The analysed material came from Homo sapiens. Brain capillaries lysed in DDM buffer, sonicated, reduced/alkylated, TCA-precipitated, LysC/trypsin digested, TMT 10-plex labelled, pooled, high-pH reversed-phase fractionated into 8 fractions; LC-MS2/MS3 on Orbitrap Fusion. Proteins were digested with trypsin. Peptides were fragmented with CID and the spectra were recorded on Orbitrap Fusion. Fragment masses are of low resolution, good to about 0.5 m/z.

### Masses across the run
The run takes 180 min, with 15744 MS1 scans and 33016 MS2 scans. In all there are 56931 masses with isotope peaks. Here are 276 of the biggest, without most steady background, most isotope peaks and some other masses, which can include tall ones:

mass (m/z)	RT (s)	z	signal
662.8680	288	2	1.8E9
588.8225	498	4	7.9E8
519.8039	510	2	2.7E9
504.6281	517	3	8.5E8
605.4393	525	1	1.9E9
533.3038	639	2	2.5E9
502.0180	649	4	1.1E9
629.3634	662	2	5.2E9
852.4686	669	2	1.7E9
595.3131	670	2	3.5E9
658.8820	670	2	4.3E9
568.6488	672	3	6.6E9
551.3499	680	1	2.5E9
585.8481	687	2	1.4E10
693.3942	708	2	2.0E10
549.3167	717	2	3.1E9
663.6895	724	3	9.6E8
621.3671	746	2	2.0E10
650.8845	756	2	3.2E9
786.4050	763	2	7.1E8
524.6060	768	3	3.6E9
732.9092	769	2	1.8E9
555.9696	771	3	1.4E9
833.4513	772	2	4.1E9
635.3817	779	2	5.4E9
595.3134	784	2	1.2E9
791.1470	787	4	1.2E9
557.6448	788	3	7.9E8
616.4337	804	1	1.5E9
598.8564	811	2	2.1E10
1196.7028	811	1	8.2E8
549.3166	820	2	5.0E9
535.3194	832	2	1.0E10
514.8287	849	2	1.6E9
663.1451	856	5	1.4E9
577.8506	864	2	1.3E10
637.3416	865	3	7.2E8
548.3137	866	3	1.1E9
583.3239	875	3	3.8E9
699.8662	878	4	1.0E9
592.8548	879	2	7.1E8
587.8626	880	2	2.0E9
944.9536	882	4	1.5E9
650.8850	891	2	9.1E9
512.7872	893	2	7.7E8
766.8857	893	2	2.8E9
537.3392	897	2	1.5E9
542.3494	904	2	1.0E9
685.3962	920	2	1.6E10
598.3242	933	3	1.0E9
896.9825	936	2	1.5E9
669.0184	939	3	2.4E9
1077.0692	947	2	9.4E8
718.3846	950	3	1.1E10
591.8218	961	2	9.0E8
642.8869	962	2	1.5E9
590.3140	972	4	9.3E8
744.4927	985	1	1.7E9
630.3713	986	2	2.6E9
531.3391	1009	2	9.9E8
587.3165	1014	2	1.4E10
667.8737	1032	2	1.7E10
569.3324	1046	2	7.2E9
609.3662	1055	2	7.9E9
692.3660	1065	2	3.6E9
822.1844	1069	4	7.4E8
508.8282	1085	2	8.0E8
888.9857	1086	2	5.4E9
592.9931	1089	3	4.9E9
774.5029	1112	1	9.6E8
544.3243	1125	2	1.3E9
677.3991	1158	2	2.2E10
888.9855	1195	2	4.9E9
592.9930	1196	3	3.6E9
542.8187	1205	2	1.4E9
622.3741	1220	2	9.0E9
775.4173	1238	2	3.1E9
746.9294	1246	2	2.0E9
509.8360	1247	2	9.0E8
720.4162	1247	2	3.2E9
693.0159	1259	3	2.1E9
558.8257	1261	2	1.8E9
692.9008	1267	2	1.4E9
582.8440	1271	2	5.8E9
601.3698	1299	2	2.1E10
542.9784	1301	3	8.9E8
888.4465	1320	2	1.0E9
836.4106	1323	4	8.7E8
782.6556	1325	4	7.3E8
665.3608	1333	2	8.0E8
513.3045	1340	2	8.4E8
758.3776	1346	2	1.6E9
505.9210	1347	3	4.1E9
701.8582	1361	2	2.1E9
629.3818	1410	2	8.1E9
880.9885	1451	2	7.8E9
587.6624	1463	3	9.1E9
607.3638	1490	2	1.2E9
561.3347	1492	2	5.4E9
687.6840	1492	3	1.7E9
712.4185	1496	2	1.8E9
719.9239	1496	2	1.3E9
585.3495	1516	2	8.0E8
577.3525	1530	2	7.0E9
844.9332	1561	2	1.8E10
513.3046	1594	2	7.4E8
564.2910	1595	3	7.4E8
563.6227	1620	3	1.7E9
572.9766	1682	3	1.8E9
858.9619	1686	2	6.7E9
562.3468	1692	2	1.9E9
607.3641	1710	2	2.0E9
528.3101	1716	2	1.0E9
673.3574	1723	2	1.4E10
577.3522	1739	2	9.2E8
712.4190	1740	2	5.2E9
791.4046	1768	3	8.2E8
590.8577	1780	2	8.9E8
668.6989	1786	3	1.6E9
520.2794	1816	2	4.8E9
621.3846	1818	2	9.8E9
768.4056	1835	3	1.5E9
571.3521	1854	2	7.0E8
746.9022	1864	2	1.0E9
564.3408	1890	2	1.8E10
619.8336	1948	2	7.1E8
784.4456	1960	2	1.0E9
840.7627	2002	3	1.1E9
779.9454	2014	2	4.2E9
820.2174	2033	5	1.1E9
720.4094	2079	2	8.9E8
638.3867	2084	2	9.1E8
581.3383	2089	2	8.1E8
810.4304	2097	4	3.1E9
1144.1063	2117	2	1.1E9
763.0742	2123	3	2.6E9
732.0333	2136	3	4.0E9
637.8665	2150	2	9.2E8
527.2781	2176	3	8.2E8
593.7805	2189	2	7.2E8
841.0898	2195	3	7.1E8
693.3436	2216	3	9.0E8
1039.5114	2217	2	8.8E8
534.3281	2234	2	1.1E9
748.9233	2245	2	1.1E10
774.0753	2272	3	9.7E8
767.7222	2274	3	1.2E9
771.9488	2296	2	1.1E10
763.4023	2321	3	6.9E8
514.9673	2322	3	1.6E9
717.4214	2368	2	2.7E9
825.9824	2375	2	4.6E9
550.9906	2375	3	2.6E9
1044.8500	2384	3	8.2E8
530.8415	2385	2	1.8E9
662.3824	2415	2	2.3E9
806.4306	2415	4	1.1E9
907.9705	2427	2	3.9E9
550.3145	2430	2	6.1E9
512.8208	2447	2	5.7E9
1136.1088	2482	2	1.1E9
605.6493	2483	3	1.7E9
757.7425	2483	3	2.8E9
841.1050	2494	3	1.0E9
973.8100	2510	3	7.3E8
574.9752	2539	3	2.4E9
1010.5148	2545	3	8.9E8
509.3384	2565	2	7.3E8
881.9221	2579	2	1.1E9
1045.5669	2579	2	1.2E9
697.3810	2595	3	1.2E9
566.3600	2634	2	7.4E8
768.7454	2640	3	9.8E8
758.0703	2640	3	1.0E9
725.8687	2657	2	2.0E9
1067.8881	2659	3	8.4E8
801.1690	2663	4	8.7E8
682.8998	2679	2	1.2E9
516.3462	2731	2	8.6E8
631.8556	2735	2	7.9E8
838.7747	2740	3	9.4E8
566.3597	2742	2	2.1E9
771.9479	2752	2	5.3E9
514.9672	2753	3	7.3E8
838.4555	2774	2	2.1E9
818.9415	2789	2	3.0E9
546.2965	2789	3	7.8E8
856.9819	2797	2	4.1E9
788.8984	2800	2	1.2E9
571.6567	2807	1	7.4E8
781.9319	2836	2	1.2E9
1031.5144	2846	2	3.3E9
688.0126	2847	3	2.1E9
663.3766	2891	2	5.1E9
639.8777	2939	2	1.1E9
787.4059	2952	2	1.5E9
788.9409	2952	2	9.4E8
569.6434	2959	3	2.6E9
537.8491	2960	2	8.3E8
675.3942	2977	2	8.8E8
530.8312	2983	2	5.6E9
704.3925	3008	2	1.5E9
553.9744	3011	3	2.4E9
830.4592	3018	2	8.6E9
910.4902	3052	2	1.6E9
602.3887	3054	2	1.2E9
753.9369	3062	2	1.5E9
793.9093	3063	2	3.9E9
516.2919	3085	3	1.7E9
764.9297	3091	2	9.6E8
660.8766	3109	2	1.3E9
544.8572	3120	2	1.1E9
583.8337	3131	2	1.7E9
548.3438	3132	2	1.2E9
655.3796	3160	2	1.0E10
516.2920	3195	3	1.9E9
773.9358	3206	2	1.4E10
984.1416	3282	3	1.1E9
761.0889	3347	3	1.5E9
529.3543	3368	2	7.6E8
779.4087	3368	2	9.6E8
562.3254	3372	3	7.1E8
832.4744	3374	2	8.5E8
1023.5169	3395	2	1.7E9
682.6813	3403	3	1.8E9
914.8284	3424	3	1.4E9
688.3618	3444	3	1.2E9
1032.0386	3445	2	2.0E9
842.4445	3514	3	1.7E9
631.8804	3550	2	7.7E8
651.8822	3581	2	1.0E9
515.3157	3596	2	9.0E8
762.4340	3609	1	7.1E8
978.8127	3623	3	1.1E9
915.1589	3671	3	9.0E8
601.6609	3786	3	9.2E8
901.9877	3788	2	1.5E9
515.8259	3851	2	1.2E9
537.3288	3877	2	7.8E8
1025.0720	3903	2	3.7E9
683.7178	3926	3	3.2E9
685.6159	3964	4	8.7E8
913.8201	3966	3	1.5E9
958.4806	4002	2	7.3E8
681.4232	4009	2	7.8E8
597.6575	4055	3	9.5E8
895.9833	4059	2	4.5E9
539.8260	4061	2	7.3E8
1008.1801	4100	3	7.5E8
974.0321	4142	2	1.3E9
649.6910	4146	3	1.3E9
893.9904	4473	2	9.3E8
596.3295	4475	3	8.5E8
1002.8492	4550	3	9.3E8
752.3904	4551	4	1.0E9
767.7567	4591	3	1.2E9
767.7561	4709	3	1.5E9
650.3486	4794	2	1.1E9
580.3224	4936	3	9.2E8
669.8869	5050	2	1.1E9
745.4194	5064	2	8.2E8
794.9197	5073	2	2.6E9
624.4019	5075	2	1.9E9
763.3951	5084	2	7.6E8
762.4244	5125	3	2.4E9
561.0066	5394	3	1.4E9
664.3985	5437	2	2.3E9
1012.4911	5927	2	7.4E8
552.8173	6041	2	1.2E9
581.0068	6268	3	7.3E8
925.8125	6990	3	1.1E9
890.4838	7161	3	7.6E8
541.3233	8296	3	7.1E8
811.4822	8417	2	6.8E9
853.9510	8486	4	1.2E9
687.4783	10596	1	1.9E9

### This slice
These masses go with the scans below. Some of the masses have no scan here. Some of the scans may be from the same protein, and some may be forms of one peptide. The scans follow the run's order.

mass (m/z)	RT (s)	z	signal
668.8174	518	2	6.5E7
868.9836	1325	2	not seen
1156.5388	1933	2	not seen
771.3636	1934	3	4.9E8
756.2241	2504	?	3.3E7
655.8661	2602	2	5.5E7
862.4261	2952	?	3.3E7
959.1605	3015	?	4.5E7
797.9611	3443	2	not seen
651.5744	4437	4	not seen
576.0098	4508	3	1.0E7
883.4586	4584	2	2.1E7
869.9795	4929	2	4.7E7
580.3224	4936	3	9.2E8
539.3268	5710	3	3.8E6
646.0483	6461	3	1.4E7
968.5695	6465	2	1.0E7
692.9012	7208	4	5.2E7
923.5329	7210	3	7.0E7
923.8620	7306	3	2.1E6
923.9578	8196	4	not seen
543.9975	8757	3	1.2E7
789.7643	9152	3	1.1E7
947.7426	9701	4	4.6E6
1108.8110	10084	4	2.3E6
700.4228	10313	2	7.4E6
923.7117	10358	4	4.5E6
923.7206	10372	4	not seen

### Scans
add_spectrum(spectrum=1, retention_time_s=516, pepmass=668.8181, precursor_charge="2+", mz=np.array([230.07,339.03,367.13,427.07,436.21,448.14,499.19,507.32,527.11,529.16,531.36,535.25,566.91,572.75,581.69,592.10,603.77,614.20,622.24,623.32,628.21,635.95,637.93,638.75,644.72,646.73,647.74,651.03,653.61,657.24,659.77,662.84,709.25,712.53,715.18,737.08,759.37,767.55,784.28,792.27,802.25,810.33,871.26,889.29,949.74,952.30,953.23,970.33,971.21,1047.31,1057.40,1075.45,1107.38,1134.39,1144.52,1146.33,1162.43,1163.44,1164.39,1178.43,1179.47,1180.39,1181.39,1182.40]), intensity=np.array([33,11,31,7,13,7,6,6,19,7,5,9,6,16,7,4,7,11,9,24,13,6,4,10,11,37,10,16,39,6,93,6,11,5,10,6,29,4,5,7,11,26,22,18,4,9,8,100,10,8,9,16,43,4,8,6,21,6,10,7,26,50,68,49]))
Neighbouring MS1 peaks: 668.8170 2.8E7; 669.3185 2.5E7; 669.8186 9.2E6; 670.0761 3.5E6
Peptide: [+229.1629]-HC[+57.0215]TSSSWSR
Certainty: firm, 99%
Protein: Basement membrane-specific heparan sulfate proteoglycan core protein (HSPG2, P98160)
Ions assigned:
  339.03 a1
  367.13 b1
  448.14 y3
  499.19 a2
  527.11 b2
  535.25 y4
  581.69 b8(2+)
  622.24 y5
  628.21 b3
  659.77 parent-18(2+)
  709.25 y6
  715.18 b4
  784.28 b5-18
  792.27 y7-18
  802.25 b5
  810.33 y7
  871.26 b6-18
  889.29 b6
  952.30 y8-18
  970.33 y8
  971.21 y8 13C
  1057.40 b7-18
  1075.45 b7
  1134.39 a8
  1144.52 b8-18
  1162.43 b8
  1163.44 b8 13C

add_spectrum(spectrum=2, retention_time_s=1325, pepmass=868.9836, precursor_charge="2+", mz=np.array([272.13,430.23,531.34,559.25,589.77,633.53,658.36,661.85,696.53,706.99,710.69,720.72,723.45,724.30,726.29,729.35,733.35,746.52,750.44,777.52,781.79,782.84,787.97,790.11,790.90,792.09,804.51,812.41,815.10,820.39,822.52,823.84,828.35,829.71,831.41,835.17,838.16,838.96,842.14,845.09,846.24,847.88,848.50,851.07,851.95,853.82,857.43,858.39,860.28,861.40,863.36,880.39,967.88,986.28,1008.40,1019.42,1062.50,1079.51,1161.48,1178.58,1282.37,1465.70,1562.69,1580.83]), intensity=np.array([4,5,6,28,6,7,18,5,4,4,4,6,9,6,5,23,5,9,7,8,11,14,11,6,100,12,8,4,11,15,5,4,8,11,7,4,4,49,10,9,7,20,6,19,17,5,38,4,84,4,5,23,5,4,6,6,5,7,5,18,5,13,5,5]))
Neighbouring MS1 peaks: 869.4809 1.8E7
Peptide: [+229.1629]-SLEVAQPGPSNRPR
Certainty: firm, 99%
Protein: Basement membrane-specific heparan sulfate proteoglycan core protein (HSPG2, P98160)
Ions assigned:
  272.13 y2
  430.23 b2
  559.25 b3
  589.77 y11(2+)
  658.36 b4
  726.29 y6
  729.35 b5
  733.35 b12(2+)
  781.79 b13(2+)
  857.43 b6
  858.39 b6 13C
  860.28 parent-18(2+)
  863.36 y8-17
  880.39 y8
  1008.40 y9
  1062.50 y10-17
  1079.51 y10
  1161.48 y11-17
  1178.58 y11
  1465.70 b12
  1562.69 b13

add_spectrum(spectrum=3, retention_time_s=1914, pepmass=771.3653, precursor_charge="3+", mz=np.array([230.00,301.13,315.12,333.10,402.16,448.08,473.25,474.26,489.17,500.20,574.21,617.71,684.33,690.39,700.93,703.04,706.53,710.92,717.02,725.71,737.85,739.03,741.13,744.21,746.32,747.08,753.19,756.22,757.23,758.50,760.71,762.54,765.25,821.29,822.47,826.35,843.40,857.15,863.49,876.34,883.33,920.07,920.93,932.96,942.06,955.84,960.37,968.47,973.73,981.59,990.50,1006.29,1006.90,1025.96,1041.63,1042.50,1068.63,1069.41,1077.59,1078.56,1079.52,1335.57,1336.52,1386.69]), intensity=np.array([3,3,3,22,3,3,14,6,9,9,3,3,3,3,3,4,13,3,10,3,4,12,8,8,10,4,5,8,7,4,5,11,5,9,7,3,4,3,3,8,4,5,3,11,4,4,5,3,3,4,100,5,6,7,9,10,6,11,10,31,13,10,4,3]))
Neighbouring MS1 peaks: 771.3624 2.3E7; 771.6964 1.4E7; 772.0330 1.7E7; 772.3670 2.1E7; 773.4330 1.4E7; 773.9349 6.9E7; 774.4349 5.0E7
Peptide: [+229.1629]-ATATSC[+57.0215]RPC[+57.0215]PC[+57.0215]PYIDASR
Certainty: firm, 99%
Protein: Basement membrane-specific heparan sulfate proteoglycan core protein (HSPG2, P98160)
Ions assigned:
  301.13 b1
  315.12 y3-18
  333.10 y3
  402.16 b2
  448.08 y4
  473.25 b3
  489.17 b7(2+)
  574.21 b4
  617.71 b9(2+)
  746.32 y12(2+) or b11(2+)
  821.29 y7 or b6
  826.35 y13(2+)
  876.34 b13(2+)
  932.96 b14(2+)
  955.84 y16(2+)
  960.37 b7-17
  990.50 b15(2+)
  1006.29 y17(2+)
  1025.96 b16(2+)
  1069.41 b17(2+)
  1078.56 y9
  1079.52 y9 13C
  1335.57 y11
  1336.52 y11 13C

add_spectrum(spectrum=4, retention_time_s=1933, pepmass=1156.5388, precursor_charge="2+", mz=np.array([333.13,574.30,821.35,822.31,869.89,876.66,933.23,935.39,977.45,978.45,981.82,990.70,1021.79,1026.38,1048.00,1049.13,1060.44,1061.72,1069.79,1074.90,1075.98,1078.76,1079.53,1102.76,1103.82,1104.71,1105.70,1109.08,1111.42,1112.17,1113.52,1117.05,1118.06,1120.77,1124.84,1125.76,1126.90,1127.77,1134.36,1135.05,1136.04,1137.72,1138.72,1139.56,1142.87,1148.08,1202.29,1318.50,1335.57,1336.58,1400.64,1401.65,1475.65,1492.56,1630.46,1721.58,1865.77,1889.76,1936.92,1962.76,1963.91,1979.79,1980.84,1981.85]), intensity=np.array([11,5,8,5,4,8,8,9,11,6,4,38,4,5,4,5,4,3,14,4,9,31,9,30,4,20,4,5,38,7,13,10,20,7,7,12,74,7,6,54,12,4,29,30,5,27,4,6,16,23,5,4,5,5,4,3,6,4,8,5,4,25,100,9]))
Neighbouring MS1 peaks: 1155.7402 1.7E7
Same neutral mass as scan 3, in a different charge state and at about the same time. Shared peaks include scan 3's b4, b15(2+), b17(2+), y3 and y11.
Peptide: [+229.1629]-ATATSC[+57.0215]RPC[+57.0215]PC[+57.0215]PYIDASR
Certainty: firm, 99%
Protein: Basement membrane-specific heparan sulfate proteoglycan core protein (HSPG2, P98160)
Ions assigned:
  333.13 y3
  574.30 b4
  869.89 y14(2+)
  977.45 b7
  978.45 b7 13C
  990.70 b15(2+)
  1060.44 y9-18
  1069.79 b17(2+)
  1318.50 y11-17
  1335.57 y11
  1962.76 b15-17
  1963.91 b15-17 13C
  1979.79 b15

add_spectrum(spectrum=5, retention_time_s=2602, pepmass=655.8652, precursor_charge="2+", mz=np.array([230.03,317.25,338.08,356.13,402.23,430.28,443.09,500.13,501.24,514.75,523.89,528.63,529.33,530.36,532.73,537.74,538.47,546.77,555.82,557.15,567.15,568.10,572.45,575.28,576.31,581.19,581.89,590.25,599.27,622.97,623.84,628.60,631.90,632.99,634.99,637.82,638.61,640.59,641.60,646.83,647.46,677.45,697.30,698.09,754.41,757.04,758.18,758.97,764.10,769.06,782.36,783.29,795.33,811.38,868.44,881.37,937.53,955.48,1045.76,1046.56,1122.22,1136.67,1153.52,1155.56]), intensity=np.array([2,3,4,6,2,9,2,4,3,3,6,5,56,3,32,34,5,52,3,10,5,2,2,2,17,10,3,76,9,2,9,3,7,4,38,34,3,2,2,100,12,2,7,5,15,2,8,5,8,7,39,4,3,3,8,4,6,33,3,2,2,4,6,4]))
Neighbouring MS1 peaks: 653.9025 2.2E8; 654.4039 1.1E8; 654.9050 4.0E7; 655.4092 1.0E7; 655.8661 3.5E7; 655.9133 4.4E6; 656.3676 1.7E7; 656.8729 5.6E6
Peptide: [+229.1629]-SIVPQGGSHSL
Certainty: firm, 99%
Protein: Basement membrane-specific heparan sulfate proteoglycan core protein (HSPG2, P98160)
Ions assigned:
  317.25 b1
  338.08 y3-18
  356.13 y3
  402.23 a2
  430.28 b2
  443.09 y4
  500.13 y5
  529.33 b3
  530.36 b3 13C
  546.77 b9(2+)
  557.15 y6
  590.25 b10(2+)
  646.83 parent-18(2+)
  754.41 b5
  782.36 y8
  783.29 y8 13C
  811.38 b6
  868.44 b7
  881.37 y9
  937.53 b8-18
  955.48 b8

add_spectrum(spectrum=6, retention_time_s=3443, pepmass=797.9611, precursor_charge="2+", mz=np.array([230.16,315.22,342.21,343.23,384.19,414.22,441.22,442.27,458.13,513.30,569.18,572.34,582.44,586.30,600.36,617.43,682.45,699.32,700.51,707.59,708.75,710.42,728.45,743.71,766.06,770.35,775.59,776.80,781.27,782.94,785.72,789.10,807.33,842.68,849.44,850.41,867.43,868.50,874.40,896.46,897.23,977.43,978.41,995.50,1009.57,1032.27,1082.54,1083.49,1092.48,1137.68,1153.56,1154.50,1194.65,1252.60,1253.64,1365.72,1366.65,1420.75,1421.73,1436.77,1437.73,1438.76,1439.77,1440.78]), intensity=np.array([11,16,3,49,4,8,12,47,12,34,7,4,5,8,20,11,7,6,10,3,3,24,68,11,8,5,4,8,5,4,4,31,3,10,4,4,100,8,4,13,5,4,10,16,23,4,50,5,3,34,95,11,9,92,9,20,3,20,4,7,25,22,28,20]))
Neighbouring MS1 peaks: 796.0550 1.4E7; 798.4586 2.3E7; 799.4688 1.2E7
Peptide: [+229.1629]-LVASQPALQGPER
Certainty: firm, 99%
Protein: Basement membrane-specific heparan sulfate proteoglycan core protein (HSPG2, P98160)
Ions assigned:
  315.22 a1
  343.23 b1
  384.19 y3-17
  414.22 a2
  441.22 y4-17
  442.27 b2
  458.13 y4
  513.30 b3
  569.18 y5-17
  572.34 a4
  582.44 b4-18
  586.30 y5
  600.36 b4
  682.45 y6-17
  699.32 y6
  700.51 a5
  710.42 b5-18
  728.45 b5
  770.35 y7
  789.10 parent-18(2+)
  807.33 b6-18
  849.44 y8-18
  850.41 y8-17
  867.43 y8
  868.50 y8 13C
  896.46 b7
  977.43 y9-18
  978.41 y9-17
  995.50 y9
  1009.57 b8
  1082.54 y10
  1083.49 y10 13C
  1137.68 b9
  1153.56 y11
  1154.50 y11 13C
  1194.65 b10
  1252.60 y12
  1253.64 y12 13C
  1420.75 b12
  1421.73 b12 13C

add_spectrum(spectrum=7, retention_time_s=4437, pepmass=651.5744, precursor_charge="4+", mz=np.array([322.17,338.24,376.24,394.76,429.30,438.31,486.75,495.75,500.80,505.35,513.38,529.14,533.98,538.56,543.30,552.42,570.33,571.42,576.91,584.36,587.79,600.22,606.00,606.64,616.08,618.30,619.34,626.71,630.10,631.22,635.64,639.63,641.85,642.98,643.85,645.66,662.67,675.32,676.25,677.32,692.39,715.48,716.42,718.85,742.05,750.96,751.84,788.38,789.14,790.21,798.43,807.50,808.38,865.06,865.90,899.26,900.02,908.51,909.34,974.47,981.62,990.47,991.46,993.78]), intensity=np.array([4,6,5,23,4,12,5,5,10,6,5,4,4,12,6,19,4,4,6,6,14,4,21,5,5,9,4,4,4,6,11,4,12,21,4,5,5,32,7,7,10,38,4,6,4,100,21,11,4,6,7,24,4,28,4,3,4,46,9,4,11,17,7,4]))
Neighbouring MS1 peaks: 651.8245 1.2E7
Peptide: [+229.1629]-MASVGLSDIAM[+15.9949]DTTVTHATSHGR
Certainty: firm, 99%
Protein: Basement membrane-specific heparan sulfate proteoglycan core protein (HSPG2, P98160)
Ions assigned:
  394.76 b6(2+)
  438.31 b7(2+) or y4-18
  538.56 y15(3+)
  552.42 b9(2+)
  584.36 y11(2+)
  587.79 b10(2+)
  606.00 y17(3+)
  618.30 b4
  619.34 b4 13C
  641.85 y12(2+)
  675.32 b5
  676.25 b5 13C
  715.48 y13(2+)
  750.96 y14(2+)
  788.38 b6
  807.50 y15(2+)
  865.06 y16(2+)
  908.51 y17(2+)
  990.47 b8
  991.46 b8 13C

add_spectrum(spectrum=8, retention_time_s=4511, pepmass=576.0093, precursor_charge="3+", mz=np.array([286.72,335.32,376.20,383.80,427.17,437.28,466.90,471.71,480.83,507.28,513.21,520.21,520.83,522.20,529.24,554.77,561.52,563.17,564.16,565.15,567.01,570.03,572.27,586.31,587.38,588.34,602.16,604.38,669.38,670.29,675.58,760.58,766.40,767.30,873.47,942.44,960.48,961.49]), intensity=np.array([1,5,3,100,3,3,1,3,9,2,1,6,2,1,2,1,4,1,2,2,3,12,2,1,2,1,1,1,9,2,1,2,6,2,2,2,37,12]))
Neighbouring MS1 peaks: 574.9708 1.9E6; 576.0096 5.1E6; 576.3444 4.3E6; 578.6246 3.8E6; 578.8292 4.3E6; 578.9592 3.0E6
Peptide: [+229.1629]-VLSASDASPPPVK[+229.1629]
Certainty: firm, 99%
Protein: Basement membrane-specific heparan sulfate proteoglycan core protein (HSPG2, P98160)
Ions assigned:
  335.32 y4(2+)
  376.20 y1
  383.80 y5(2+)
  427.17 y6(2+)
  437.28 b7(2+)
  471.71 b8-18(2+)
  480.83 b8(2+)
  570.03 parent-18(3+)
  669.38 y4
  670.29 y4 13C
  766.40 y5
  767.30 y5 13C
  873.47 b7
  942.44 b8-18
  960.48 b8
  961.49 b8 13C

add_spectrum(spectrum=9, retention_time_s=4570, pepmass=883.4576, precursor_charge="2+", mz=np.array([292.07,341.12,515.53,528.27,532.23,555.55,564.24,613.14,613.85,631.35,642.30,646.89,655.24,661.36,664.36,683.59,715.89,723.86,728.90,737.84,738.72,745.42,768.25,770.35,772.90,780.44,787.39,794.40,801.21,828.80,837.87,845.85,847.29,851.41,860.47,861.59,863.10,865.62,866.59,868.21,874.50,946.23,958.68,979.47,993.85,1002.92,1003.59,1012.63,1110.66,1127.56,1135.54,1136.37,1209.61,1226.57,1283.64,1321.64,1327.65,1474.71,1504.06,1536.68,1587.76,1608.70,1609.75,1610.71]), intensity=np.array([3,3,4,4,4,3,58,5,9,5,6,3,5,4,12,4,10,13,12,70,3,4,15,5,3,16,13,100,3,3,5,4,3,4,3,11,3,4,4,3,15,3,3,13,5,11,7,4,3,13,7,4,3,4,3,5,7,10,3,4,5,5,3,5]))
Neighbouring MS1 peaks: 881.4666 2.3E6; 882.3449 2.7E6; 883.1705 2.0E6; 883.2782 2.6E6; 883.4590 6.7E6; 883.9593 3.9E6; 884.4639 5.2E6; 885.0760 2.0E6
Peptide: [+229.1629]-SQSVRPGADVTFIC[+57.0215]
Certainty: firm, 99%
Protein: Basement membrane-specific heparan sulfate proteoglycan core protein (HSPG2, P98160)
Ions assigned:
  292.07 y2
  532.23 b3
  564.24 b9(2+)
  613.85 b10(2+)
  631.35 b4
  661.36 y12(2+)
  664.36 b11(2+)
  728.90 b12-18(2+)
  737.84 b12(2+)
  770.35 b5-17
  787.39 b5
  794.40 b13(2+)
  874.50 parent-18(2+)
  979.47 y9
  1012.63 b8
  1110.66 b9-17
  1127.56 b9
  1135.54 y10
  1136.37 y10 13C
  1209.61 b10-17
  1226.57 b10
  1321.64 y12
  1327.65 b11
  1474.71 b12
  1587.76 b13

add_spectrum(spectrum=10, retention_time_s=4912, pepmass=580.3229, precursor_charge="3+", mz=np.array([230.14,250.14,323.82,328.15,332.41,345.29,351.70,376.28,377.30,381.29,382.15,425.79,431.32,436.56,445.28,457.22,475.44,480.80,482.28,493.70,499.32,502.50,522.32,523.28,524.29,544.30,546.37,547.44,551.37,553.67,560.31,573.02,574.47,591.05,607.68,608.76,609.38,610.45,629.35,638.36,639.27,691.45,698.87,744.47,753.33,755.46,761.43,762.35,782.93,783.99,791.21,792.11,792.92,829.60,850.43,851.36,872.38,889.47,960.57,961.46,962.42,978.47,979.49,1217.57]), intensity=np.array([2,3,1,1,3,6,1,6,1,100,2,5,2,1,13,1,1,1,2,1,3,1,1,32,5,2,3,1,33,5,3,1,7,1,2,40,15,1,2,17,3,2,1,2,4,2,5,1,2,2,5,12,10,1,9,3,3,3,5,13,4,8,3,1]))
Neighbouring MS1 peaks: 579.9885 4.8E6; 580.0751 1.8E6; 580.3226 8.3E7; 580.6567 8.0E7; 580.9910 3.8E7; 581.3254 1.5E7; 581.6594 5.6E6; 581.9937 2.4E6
Peptide: [+229.1629]-LRFDQPDDFK[+229.1629]
Certainty: firm, 99%
Protein: Basement membrane-specific heparan sulfate proteoglycan core protein (HSPG2, P98160)
Ions assigned:
  250.14 b2(2+)
  376.28 y1
  377.30 y1 13C
  381.29 b4(2+)
  425.79 y5(2+)
  445.28 b5(2+)
  499.32 b2
  523.28 y2
  524.29 y2 13C
  551.37 b7(2+)
  574.47 parent-18(3+)
  608.76 b8(2+)
  638.36 y3
  639.27 y3 13C
  753.33 y4
  761.43 b4
  762.35 b4 13C
  850.43 y5
  851.36 y5 13C
  889.47 b5
  960.57 y6-18
  961.46 y6-17
  962.42 y6-17 13C
  978.47 y6
  979.49 y6 13C

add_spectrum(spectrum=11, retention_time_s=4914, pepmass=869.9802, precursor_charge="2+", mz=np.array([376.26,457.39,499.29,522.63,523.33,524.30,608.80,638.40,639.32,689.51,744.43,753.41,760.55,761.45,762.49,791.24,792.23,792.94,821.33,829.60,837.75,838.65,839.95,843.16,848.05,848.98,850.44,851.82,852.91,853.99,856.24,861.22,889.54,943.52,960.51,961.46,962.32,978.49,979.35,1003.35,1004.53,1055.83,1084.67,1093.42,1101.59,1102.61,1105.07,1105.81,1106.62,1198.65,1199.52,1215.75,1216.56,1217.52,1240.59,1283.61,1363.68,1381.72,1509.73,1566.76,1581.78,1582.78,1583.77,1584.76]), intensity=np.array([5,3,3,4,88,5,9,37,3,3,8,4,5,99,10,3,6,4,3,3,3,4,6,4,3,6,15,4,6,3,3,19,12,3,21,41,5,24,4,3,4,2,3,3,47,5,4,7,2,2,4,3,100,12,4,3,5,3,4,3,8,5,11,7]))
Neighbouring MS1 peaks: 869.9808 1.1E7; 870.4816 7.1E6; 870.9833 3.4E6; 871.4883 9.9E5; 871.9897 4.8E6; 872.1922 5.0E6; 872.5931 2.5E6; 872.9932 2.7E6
The same neutral mass as scan 10, at another charge and at about the same time. The peaks in common include that scan's b5, b8(2+), y1, y2, y3, y4, y5 and y6.
Peptide: [+229.1629]-LRFDQPDDFK[+229.1629]
Certainty: firm, 99%
Protein: Basement membrane-specific heparan sulfate proteoglycan core protein (HSPG2, P98160)
Ions assigned:
  376.26 y1
  499.29 b2
  523.33 y2
  524.30 y2 13C
  608.80 b8(2+)
  638.40 y3
  639.32 y3 13C
  744.43 b4-17
  753.41 y4
  761.45 b4
  762.49 b4 13C
  850.44 y5
  861.22 parent-18(2+)
  889.54 b5
  960.51 y6-18
  961.46 y6-17
  962.32 y6-17 13C
  978.49 y6
  979.35 y6 13C
  1084.67 b7-17
  1101.59 b7
  1102.61 b7 13C
  1198.65 b8-18
  1199.52 b8-17
  1216.56 b8
  1217.52 b8 13C
  1240.59 y8
  1363.68 b9

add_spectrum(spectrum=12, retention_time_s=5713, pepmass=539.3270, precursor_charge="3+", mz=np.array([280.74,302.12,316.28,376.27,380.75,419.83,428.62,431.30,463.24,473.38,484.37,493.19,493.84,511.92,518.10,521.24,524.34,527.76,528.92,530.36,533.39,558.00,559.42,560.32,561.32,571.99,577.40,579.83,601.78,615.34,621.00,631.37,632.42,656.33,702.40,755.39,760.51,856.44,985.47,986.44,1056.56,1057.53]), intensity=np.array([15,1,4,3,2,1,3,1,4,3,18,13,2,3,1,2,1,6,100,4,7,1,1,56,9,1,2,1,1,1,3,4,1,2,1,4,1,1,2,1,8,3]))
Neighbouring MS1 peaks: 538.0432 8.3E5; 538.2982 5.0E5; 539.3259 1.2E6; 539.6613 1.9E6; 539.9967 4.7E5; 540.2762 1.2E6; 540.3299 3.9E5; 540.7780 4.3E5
Peptide: [+229.1629]-AELLVTEAPSK[+229.1629]
Certainty: firm, 99%
Protein: Basement membrane-specific heparan sulfate proteoglycan core protein (HSPG2, P98160)
Ions assigned:
  280.74 y3(2+)
  316.28 y4(2+)
  376.27 y1
  428.62 b6(2+)
  463.24 y2
  484.37 b7-18(2+)
  493.19 b7(2+)
  528.92 b8(2+)
  533.39 parent-18(3+)
  560.32 y3
  561.32 y3 13C
  621.00 b10(2+)
  631.37 y4
  632.42 y4 13C
  755.39 b5
  856.44 b6
  985.47 b7
  986.44 b7 13C
  1056.56 b8
  1057.53 b8 13C

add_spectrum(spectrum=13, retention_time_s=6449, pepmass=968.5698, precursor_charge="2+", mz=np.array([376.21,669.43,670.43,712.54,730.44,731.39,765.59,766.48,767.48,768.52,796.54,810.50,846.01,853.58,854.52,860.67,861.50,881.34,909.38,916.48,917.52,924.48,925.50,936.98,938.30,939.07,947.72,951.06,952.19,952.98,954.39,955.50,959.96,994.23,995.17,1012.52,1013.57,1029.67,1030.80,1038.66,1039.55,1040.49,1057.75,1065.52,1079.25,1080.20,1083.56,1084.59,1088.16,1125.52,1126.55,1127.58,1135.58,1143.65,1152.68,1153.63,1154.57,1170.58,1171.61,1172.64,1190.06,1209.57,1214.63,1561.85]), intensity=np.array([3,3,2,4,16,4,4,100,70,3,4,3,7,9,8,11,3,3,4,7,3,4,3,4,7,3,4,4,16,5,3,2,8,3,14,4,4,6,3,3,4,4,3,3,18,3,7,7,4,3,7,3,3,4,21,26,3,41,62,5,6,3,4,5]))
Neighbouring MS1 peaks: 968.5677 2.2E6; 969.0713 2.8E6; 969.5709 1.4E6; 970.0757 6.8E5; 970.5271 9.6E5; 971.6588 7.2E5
Relative to scan 8, this peptide measures about 210.12 Da heavier. Shared peaks include that scan's y1, y4 and y5. Moved by the same mass: scan 8's b7 to 1083.56 (b11 here), b8 to 1170.58 (b12 here).
Peptide: IQVVVLSASDASPPPVK[+229.1629]
Certainty: good, 90%
Protein: Basement membrane-specific heparan sulfate proteoglycan core protein (HSPG2, P98160)
Ions assigned:
  376.21 y1
  669.43 y4
  766.48 y5
  810.50 b8
  853.58 y6
  924.48 y7
  1012.52 b10
  1039.55 y8
  1065.52 b11-18
  1083.56 b11
  1126.55 y9
  1127.58 y9 13C
  1152.68 b12-18
  1153.63 b12-17
  1154.57 b12-17 13C
  1170.58 b12

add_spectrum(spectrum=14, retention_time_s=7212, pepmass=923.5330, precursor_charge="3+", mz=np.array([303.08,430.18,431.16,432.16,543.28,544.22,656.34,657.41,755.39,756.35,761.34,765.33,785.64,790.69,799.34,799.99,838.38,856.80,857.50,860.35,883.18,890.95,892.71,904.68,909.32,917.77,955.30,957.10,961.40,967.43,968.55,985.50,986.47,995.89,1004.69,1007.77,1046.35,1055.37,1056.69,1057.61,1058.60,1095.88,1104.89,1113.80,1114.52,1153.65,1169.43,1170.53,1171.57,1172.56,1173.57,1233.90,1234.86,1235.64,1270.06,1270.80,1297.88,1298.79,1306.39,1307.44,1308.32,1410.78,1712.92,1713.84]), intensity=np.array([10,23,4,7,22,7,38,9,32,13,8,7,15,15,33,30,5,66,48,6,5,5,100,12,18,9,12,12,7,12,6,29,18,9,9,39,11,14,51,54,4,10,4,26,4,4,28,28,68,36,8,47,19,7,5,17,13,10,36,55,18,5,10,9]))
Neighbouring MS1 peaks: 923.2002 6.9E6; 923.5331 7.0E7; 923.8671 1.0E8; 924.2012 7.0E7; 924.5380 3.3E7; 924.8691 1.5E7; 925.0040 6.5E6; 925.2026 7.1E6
Relative to scan 12, this peptide measures about 1152.62 Da heavier. Shared peaks include scan 12's b5 and b7. Moved by the same mass, divided by the ion's charge: scan 12's b6(2+) to 1004.69 (b15(2+) here), y3 to 1712.92 (y13 here), y3(2+) to 856.80 (y13(2+) here), y4(2+) to 892.71 (y14(2+) here).
Peptide: [+229.1629]-AELLVTEAPSK[+229.1629]PITVTVEEQR
Certainty: firm, 99%
Protein: Basement membrane-specific heparan sulfate proteoglycan core protein (HSPG2, P98160)
Ions assigned:
  303.08 y2
  430.18 b2
  431.16 b2 13C
  432.16 y3
  543.28 b3
  656.34 b4
  657.41 b4 13C
  755.39 b5
  756.35 b5 13C
  761.34 y6
  765.33 y11(2+)
  790.69 b11-18(2+)
  799.34 b11(2+)
  838.38 b6-18
  856.80 y13(2+)
  860.35 y7
  892.71 y14(2+)
  904.68 b13(2+)
  917.77 parent-18(3+)
  955.30 b14(2+)
  957.10 y15(2+)
  961.40 y8
  967.43 b7-18
  968.55 b7-18 13C
  985.50 b7
  986.47 b7 13C
  995.89 b15-18(2+) or b15-17(2+)
  1004.69 b15(2+)
  1007.77 y16(2+)
  1046.35 b16-18(2+)
  1055.37 b16(2+)
  1056.69 b8 or y17(2+)
  1095.88 b17-18(2+)
  1113.80 y18(2+)
  1153.65 b9
  1169.43 b18(2+)
  1171.57 y10
  1172.56 y10 13C
  1233.90 b19(2+)
  1297.88 b20(2+)
  1712.92 y13
  1713.84 y13 13C

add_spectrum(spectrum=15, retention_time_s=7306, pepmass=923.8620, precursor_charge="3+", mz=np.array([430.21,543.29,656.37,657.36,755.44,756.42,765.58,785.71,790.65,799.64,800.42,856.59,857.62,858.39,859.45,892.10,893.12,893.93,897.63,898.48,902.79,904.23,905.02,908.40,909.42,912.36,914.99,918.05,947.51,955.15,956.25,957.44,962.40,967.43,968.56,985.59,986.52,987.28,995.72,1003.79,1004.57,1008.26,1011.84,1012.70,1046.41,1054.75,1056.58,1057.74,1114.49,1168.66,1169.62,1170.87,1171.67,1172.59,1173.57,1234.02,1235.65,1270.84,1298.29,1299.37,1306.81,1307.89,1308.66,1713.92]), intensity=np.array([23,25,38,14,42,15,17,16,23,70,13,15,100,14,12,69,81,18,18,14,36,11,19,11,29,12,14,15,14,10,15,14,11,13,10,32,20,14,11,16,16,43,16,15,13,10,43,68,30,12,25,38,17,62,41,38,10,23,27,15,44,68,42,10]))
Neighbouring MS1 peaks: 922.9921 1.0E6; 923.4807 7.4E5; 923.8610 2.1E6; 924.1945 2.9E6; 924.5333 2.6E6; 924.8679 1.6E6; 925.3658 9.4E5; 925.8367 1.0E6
Against scan 14, the neutral mass is about 0.99 Da heavier. Shared peaks include that scan's b13(2+), b14(2+), b18(2+), b19(2+), b20(2+), y11(2+), y14(2+) and y16(2+).
Peptide: [+229.1629]-AELLVTEAPSK[+229.1629]PITVTVEEQ[+0.9840]R
Certainty: fair, 80%
Protein: Basement membrane-specific heparan sulfate proteoglycan core protein (HSPG2, P98160), if the peptide is right
Ions assigned:
  430.21 b2
  543.29 b3
  656.37 b4
  657.36 b4 13C
  755.44 b5
  756.42 b5 13C
  765.58 y11(2+)
  790.65 b11-18(2+)
  799.64 b11(2+)
  856.59 b6
  857.62 y13(2+)
  893.12 y14(2+)
  905.02 b13(2+)
  918.05 parent-18(3+)
  955.15 b14(2+)
  962.40 y8
  985.59 b7
  986.52 b7 13C
  995.72 b15-18(2+)
  1008.26 y16(2+)
  1056.58 b8
  1057.74 y17(2+)
  1114.49 y18(2+)
  1169.62 b18(2+)
  1170.87 y19(2+)
  1172.59 y10
  1173.57 y10 13C
  1234.02 b19(2+)
  1235.65 y20(2+)
  1298.29 b20(2+)
  1713.92 y13

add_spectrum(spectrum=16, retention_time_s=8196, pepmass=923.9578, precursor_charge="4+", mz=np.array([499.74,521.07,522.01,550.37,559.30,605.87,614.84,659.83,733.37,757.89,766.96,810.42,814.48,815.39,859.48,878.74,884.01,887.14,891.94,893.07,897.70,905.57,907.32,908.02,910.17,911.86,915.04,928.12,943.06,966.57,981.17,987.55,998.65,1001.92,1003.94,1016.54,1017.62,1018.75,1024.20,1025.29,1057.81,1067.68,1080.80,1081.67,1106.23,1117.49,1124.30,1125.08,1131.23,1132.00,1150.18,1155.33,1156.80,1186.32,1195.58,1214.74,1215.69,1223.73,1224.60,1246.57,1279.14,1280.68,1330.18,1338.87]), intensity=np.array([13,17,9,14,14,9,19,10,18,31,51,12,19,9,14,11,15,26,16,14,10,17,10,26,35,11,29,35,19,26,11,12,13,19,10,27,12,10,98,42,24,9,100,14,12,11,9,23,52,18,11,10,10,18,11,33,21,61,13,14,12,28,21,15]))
Peptide: [+229.1629]-IESSSPSVTEGQTLDLNC[+57.0215]VVAGSAHAQVTWYR as its M+1 isotope
Certainty: tentative, 45%
Also possible: [+229.1629]-IESSSPSVTEGQTLDLNC[+57.0215]VVAGSAHAQ[+0.9840]VTWYR, speculative, 15%; [+229.1629]-IESSSPSVTEGQTLDLN[+0.9840]C[+57.0215]VVAGSAHAQVTWYR, speculative, 10%; [+229.1629]-IESSSPSVTEGQ[+0.9840]TLDLNC[+57.0215]VVAGSAHAQVTWYR, speculative, 5%
Protein: Basement membrane-specific heparan sulfate proteoglycan core protein (HSPG2, P98160), if the peptide is right
Ions assigned for the first candidate:
  559.30 b3
  733.37 b5
  766.96 b13(2+)
  910.17 y16(2+)
  966.57 y17(2+)
  1016.54 b8
  1017.62 b8 13C
  1024.20 y18(2+)
  1080.80 y19(2+)
  1117.49 b9
  1124.30 b19(2+)
  1131.23 y20(2+)
  1214.74 y22-18(2+)
  1223.73 y22(2+)
  1246.57 b10
  1338.87 y24(2+)

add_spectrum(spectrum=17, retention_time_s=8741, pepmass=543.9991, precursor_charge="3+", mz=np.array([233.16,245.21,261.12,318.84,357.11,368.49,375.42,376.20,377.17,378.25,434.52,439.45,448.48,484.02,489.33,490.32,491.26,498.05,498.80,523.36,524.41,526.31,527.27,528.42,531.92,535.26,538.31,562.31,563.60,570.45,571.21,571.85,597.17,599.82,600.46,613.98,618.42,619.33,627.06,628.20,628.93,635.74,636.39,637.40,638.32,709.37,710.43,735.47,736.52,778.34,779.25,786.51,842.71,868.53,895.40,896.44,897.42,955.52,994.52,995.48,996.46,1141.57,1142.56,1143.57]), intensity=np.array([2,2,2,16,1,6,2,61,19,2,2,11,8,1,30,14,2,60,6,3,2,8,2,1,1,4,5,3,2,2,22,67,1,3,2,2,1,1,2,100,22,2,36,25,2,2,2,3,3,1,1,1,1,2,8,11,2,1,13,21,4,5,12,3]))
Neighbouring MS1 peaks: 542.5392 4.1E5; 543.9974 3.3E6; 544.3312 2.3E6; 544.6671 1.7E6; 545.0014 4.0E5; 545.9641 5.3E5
Peptide: IPGDQVVSVVFIK[+229.1629]
Certainty: firm, 99%
Protein: Basement membrane-specific heparan sulfate proteoglycan core protein (HSPG2, P98160)
Ions assigned:
  245.21 y2(2+)
  318.84 y3(2+)
  376.20 y1
  377.17 y1 13C
  439.45 b9-18(2+)
  448.48 b9(2+)
  489.33 y2
  498.05 b10(2+)
  562.31 b11-18(2+)
  571.21 b11(2+)
  628.20 b12(2+)
  636.39 y3
  709.37 b7
  735.47 y4
  895.40 b9
  994.52 b10
  1141.57 b11

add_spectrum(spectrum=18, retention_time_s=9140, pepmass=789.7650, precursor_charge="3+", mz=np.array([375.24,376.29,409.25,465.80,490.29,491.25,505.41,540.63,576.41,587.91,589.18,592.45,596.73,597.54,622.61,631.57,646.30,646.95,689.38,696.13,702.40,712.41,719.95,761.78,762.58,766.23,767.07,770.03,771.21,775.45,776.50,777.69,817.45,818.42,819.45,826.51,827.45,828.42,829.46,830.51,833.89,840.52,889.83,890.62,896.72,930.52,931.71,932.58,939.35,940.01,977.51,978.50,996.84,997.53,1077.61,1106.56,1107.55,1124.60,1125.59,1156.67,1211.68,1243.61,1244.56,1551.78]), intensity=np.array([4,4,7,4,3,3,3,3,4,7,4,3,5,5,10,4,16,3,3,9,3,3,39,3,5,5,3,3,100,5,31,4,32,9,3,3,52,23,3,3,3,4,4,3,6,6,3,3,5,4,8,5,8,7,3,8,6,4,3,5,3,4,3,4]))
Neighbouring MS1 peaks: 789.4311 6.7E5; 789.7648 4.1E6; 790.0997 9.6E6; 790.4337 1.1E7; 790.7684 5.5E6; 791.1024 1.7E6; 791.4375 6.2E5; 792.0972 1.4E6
Peptide: [+229.1629]-QLQIDPSLHEFQLVDLSR
Certainty: firm, 99%
Protein: Basement membrane-specific heparan sulfate proteoglycan core protein (HSPG2, P98160)
Ions assigned:
  375.24 y3
  490.29 y4
  589.18 y5
  622.61 y10(2+) or b9-18(2+)
  631.57 b9(2+)
  696.13 b10(2+)
  702.40 y6
  712.41 b4
  771.21 y13(2+)
  827.45 b5
  977.51 y8
  978.50 y8 13C
  1124.60 b8
  1125.59 b8 13C
  1243.61 y10
  1244.56 y10 13C

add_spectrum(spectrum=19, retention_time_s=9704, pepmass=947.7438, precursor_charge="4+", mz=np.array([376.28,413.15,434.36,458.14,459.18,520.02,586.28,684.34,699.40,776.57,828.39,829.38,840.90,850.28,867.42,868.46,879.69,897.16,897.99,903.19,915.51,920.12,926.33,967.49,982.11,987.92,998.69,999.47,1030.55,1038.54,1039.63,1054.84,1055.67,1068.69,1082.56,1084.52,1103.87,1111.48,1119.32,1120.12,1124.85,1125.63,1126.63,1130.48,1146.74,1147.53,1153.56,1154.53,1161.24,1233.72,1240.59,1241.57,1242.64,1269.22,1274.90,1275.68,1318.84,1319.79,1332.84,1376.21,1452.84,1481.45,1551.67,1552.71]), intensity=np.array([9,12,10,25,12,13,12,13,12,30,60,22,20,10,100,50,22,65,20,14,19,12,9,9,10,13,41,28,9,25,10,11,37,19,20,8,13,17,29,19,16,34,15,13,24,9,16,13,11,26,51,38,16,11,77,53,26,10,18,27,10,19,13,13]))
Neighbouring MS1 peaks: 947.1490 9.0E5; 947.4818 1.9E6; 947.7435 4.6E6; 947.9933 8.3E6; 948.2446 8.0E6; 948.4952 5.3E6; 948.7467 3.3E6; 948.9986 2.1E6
Compared with scan 6, this peptide measures about 2193.04 Da heavier. The peaks in common include scan 6's y4, y5, y6, y8, y10 and y11.
Peptide: [+229.1629]-TAGPQGSPLSDPDVQITGNNIMLVASQPALQGPER
Certainty: good, 90%
Protein: Basement membrane-specific heparan sulfate proteoglycan core protein (HSPG2, P98160)
Ions assigned:
  434.36 y8(2+)
  458.14 y4
  586.28 y5
  684.34 b5
  699.40 y6
  776.57 b14(2+)
  828.39 b7
  829.38 b7 13C
  867.42 y8
  868.46 y8 13C
  897.16 b16(2+)
  998.69 y19(2+)
  1038.54 b9
  1039.63 b9 13C
  1082.56 y10
  1119.32 y21(2+)
  1125.63 b10
  1126.63 b10 13C
  1146.74 b21(2+)
  1153.56 y11
  1154.53 y11 13C
  1240.59 b11
  1241.57 b11 13C
  1274.90 y24(2+)
  1551.67 b14

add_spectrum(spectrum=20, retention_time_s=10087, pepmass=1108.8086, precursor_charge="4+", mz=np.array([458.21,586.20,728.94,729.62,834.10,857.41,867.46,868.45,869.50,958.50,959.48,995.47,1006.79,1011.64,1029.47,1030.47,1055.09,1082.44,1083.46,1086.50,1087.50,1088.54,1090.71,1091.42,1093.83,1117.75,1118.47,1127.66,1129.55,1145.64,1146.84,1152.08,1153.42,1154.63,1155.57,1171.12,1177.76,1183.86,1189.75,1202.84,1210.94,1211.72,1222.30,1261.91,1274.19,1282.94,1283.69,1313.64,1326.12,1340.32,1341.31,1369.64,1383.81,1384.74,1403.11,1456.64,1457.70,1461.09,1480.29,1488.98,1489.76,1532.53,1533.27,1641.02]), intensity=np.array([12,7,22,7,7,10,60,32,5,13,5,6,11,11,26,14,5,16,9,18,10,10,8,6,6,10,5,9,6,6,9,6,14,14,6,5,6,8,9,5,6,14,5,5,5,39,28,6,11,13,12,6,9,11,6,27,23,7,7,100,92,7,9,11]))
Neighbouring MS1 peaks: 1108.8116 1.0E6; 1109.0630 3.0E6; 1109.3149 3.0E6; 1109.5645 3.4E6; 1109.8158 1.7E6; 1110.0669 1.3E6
Against scan 19, this peptide measures about 644.26 Da heavier. Recurring here: that scan's y4, y5, y8, y10 and y11.
Peptide: [+229.1629]-YTLSYTAGPQ[+0.9840]GSPLSDPDVQITGNNIM[+15.9949]LVASQPALQGPER
Certainty: fair, 80%
Protein: Basement membrane-specific heparan sulfate proteoglycan core protein (HSPG2, P98160), if the peptide is right
Ions assigned:
  458.21 y4
  586.20 y5
  728.94 b12(2+)
  857.41 b5
  867.46 y8
  868.45 y8 13C
  958.50 b6
  959.48 b6 13C
  995.47 y9
  1029.47 b7
  1030.47 b7 13C
  1082.44 y10
  1083.46 y10 13C
  1086.50 b8
  1087.50 b8 13C
  1145.64 b20-18(2+)
  1153.42 y11
  1282.94 y24(2+)
  1340.32 y25(2+)
  1369.64 b11
  1383.81 y26(2+)
  1456.64 b12
  1457.70 b12 13C
  1488.98 y28(2+)

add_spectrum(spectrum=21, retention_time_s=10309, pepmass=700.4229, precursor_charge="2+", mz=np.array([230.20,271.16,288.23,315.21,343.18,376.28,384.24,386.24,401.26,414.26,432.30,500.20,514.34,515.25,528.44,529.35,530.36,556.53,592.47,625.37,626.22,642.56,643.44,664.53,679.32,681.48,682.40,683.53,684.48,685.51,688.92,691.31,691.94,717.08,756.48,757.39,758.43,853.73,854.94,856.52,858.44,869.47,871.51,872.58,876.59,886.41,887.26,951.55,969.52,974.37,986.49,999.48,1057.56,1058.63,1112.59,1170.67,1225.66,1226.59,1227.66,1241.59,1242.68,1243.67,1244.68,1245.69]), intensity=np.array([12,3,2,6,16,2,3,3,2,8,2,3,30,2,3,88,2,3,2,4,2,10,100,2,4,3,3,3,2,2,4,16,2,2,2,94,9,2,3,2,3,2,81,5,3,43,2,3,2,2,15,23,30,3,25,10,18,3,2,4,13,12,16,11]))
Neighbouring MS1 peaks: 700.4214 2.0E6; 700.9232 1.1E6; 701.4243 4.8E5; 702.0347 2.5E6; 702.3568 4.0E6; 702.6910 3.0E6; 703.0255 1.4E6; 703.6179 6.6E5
Peptide: [+229.1629]-LADLDELLIR
Certainty: firm, 99%
Protein: Basement membrane-specific heparan sulfate proteoglycan core protein (HSPG2, P98160)
Ions assigned:
  271.16 y2-17
  288.23 y2
  315.21 a1
  343.18 b1
  384.24 y3-17
  386.24 a2
  401.26 y3
  414.26 b2
  514.34 y4
  515.25 y4 13C
  529.35 b3 or y9(2+)
  642.56 b4
  643.44 y5
  691.31 parent-18(2+)
  757.39 b5
  758.43 y6
  858.44 a6
  871.51 y7
  872.58 y7 13C
  886.41 b6
  887.26 b6 13C
  986.49 y8
  999.48 b7
  1057.56 y9
  1058.63 y9 13C
  1112.59 b8
  1225.66 b9
  1226.59 b9 13C

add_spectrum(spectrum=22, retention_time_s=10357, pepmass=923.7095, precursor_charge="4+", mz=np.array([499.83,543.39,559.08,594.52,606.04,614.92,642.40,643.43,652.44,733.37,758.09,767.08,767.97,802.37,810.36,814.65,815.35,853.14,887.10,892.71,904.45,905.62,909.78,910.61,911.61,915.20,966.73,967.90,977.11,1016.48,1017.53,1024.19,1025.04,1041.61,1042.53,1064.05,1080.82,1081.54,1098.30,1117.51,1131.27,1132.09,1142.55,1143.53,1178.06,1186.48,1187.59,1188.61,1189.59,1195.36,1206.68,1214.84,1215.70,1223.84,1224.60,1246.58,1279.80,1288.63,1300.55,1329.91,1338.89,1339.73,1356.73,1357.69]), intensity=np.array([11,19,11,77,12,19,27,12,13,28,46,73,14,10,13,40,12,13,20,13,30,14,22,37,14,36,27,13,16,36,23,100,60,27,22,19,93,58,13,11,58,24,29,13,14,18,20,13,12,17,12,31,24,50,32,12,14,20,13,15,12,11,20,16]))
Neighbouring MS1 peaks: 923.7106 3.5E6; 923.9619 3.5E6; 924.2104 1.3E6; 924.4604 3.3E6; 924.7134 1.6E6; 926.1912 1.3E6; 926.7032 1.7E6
Peptide: [+229.1629]-IESSSPSVTEGQTLDLNC[+57.0215]VVAGSAHAQVTWYR
Certainty: good, 90%
Protein: Basement membrane-specific heparan sulfate proteoglycan core protein (HSPG2, P98160)
Ions assigned:
  733.37 b5
  909.78 y16(2+)
  966.73 y17(2+)
  1016.48 b8
  1017.53 b8 13C
  1024.19 y18(2+)
  1080.82 y19(2+)
  1117.51 b9
  1131.27 y20(2+) or y9
  1195.36 y21(2+)
  1223.84 y22(2+)
  1246.58 b10
  1338.89 y24(2+)

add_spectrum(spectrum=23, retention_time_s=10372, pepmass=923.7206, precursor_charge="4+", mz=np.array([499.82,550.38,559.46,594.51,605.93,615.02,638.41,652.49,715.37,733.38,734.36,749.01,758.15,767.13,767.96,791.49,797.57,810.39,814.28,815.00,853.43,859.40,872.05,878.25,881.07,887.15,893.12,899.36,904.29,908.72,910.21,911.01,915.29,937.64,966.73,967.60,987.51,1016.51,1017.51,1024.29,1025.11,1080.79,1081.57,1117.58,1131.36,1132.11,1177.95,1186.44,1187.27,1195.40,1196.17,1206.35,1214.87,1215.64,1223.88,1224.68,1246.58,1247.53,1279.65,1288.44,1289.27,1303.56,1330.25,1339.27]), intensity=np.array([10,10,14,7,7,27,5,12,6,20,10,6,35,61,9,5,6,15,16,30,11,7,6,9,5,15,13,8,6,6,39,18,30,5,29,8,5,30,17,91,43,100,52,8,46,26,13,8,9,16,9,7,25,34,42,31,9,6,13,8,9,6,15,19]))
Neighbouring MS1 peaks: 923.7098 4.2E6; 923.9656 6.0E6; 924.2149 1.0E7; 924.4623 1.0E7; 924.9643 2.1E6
Same precursor as scan 22 and at about the same time. Shared peaks include that scan's b9, b10, y16(2+), y17(2+), y18(2+), y19(2+), y21(2+) and y22(2+).
Peptide: [+229.1629]-IESSSPSVTEGQTLDLNC[+57.0215]VVAGSAHAQVTWYR
Certainty: good, 90%
Protein: Basement membrane-specific heparan sulfate proteoglycan core protein (HSPG2, P98160)
Ions assigned:
  559.46 b3 or b9(2+)
  638.41 y11(2+)
  652.49 b11(2+)
  715.37 b5-18
  733.38 b5
  734.36 b5 13C
  859.40 y23(3+)
  893.12 y24(3+)
  899.36 b7-18
  910.21 y16(2+)
  937.64 b16(2+)
  966.73 y17(2+)
  1016.51 b8
  1017.51 b8 13C
  1024.29 y18(2+)
  1080.79 y19(2+)
  1117.58 b9
  1131.36 y9 or y20(2+)
  1195.40 y21(2+)
  1223.88 y22(2+)
  1246.58 b10
  1247.53 b10 13C
  1288.44 y23(2+)
  1303.56 b11

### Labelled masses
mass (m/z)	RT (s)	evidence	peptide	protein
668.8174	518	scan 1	[+229.1629]-HC[+57.0215]TSSSWSR	HSPG2
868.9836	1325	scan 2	[+229.1629]-SLEVAQPGPSNRPR	HSPG2
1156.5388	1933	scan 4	[+229.1629]-ATATSC[+57.0215]RPC[+57.0215]PC[+57.0215]PYIDASR	HSPG2
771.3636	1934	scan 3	[+229.1629]-ATATSC[+57.0215]RPC[+57.0215]PC[+57.0215]PYIDASR	HSPG2
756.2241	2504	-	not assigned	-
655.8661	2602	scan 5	[+229.1629]-SIVPQGGSHSL	HSPG2
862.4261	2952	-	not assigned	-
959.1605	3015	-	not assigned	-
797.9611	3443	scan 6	[+229.1629]-LVASQPALQGPER	HSPG2
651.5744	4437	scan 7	[+229.1629]-MASVGLSDIAM[+15.9949]DTTVTHATSHGR	HSPG2
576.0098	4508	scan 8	[+229.1629]-VLSASDASPPPVK[+229.1629]	HSPG2
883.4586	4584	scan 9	[+229.1629]-SQSVRPGADVTFIC[+57.0215]	HSPG2
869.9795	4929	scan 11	[+229.1629]-LRFDQPDDFK[+229.1629]	HSPG2
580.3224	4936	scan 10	[+229.1629]-LRFDQPDDFK[+229.1629]	HSPG2
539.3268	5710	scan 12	[+229.1629]-AELLVTEAPSK[+229.1629]	HSPG2
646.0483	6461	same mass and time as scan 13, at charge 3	IQVVVLSASDASPPPVK[+229.1629]	HSPG2
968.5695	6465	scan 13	IQVVVLSASDASPPPVK[+229.1629]	HSPG2
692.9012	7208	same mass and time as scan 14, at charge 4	[+229.1629]-AELLVTEAPSK[+229.1629]PITVTVEEQR	HSPG2
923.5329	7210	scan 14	[+229.1629]-AELLVTEAPSK[+229.1629]PITVTVEEQR	HSPG2
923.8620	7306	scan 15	[+229.1629]-AELLVTEAPSK[+229.1629]PITVTVEEQ[+0.9840]R (uncertain)	HSPG2, if the peptide is right
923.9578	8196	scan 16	[+229.1629]-IESSSPSVTEGQTLDLNC[+57.0215]VVAGSAHAQVTWYR as its M+1 isotope (only a guess)	HSPG2, if the peptide is right
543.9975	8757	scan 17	IPGDQVVSVVFIK[+229.1629]	HSPG2
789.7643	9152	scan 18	[+229.1629]-QLQIDPSLHEFQLVDLSR	HSPG2
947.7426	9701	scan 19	[+229.1629]-TAGPQGSPLSDPDVQITGNNIMLVASQPALQGPER	HSPG2
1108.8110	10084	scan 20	[+229.1629]-YTLSYTAGPQ[+0.9840]GSPLSDPDVQITGNNIM[+15.9949]LVASQPALQGPER (uncertain)	HSPG2, if the peptide is right
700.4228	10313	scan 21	[+229.1629]-LADLDELLIR	HSPG2
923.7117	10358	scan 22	[+229.1629]-IESSSPSVTEGQTLDLNC[+57.0215]VVAGSAHAQVTWYR	HSPG2
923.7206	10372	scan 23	[+229.1629]-IESSSPSVTEGQTLDLNC[+57.0215]VVAGSAHAQVTWYR	HSPG2

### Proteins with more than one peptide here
- Scans 1, 2, 3, 4, 5, 6, 7, 8, 9, 10, 11, 12, 13, 14, 17, 18, 19, 21, 22 and 23: 17 peptides of Basement membrane-specific heparan sulfate proteoglycan core protein (HSPG2, P98160). These scans cover residues 126-138, 542-551, 570-587, 702-724, 806-823, 932-940, 1422-1456, 1485-1494, 1510-1523, 1686-1696, 1759-1793 and 2038-2086 of its 4391 residues. Scans 15, 16 and 20 may belong here too.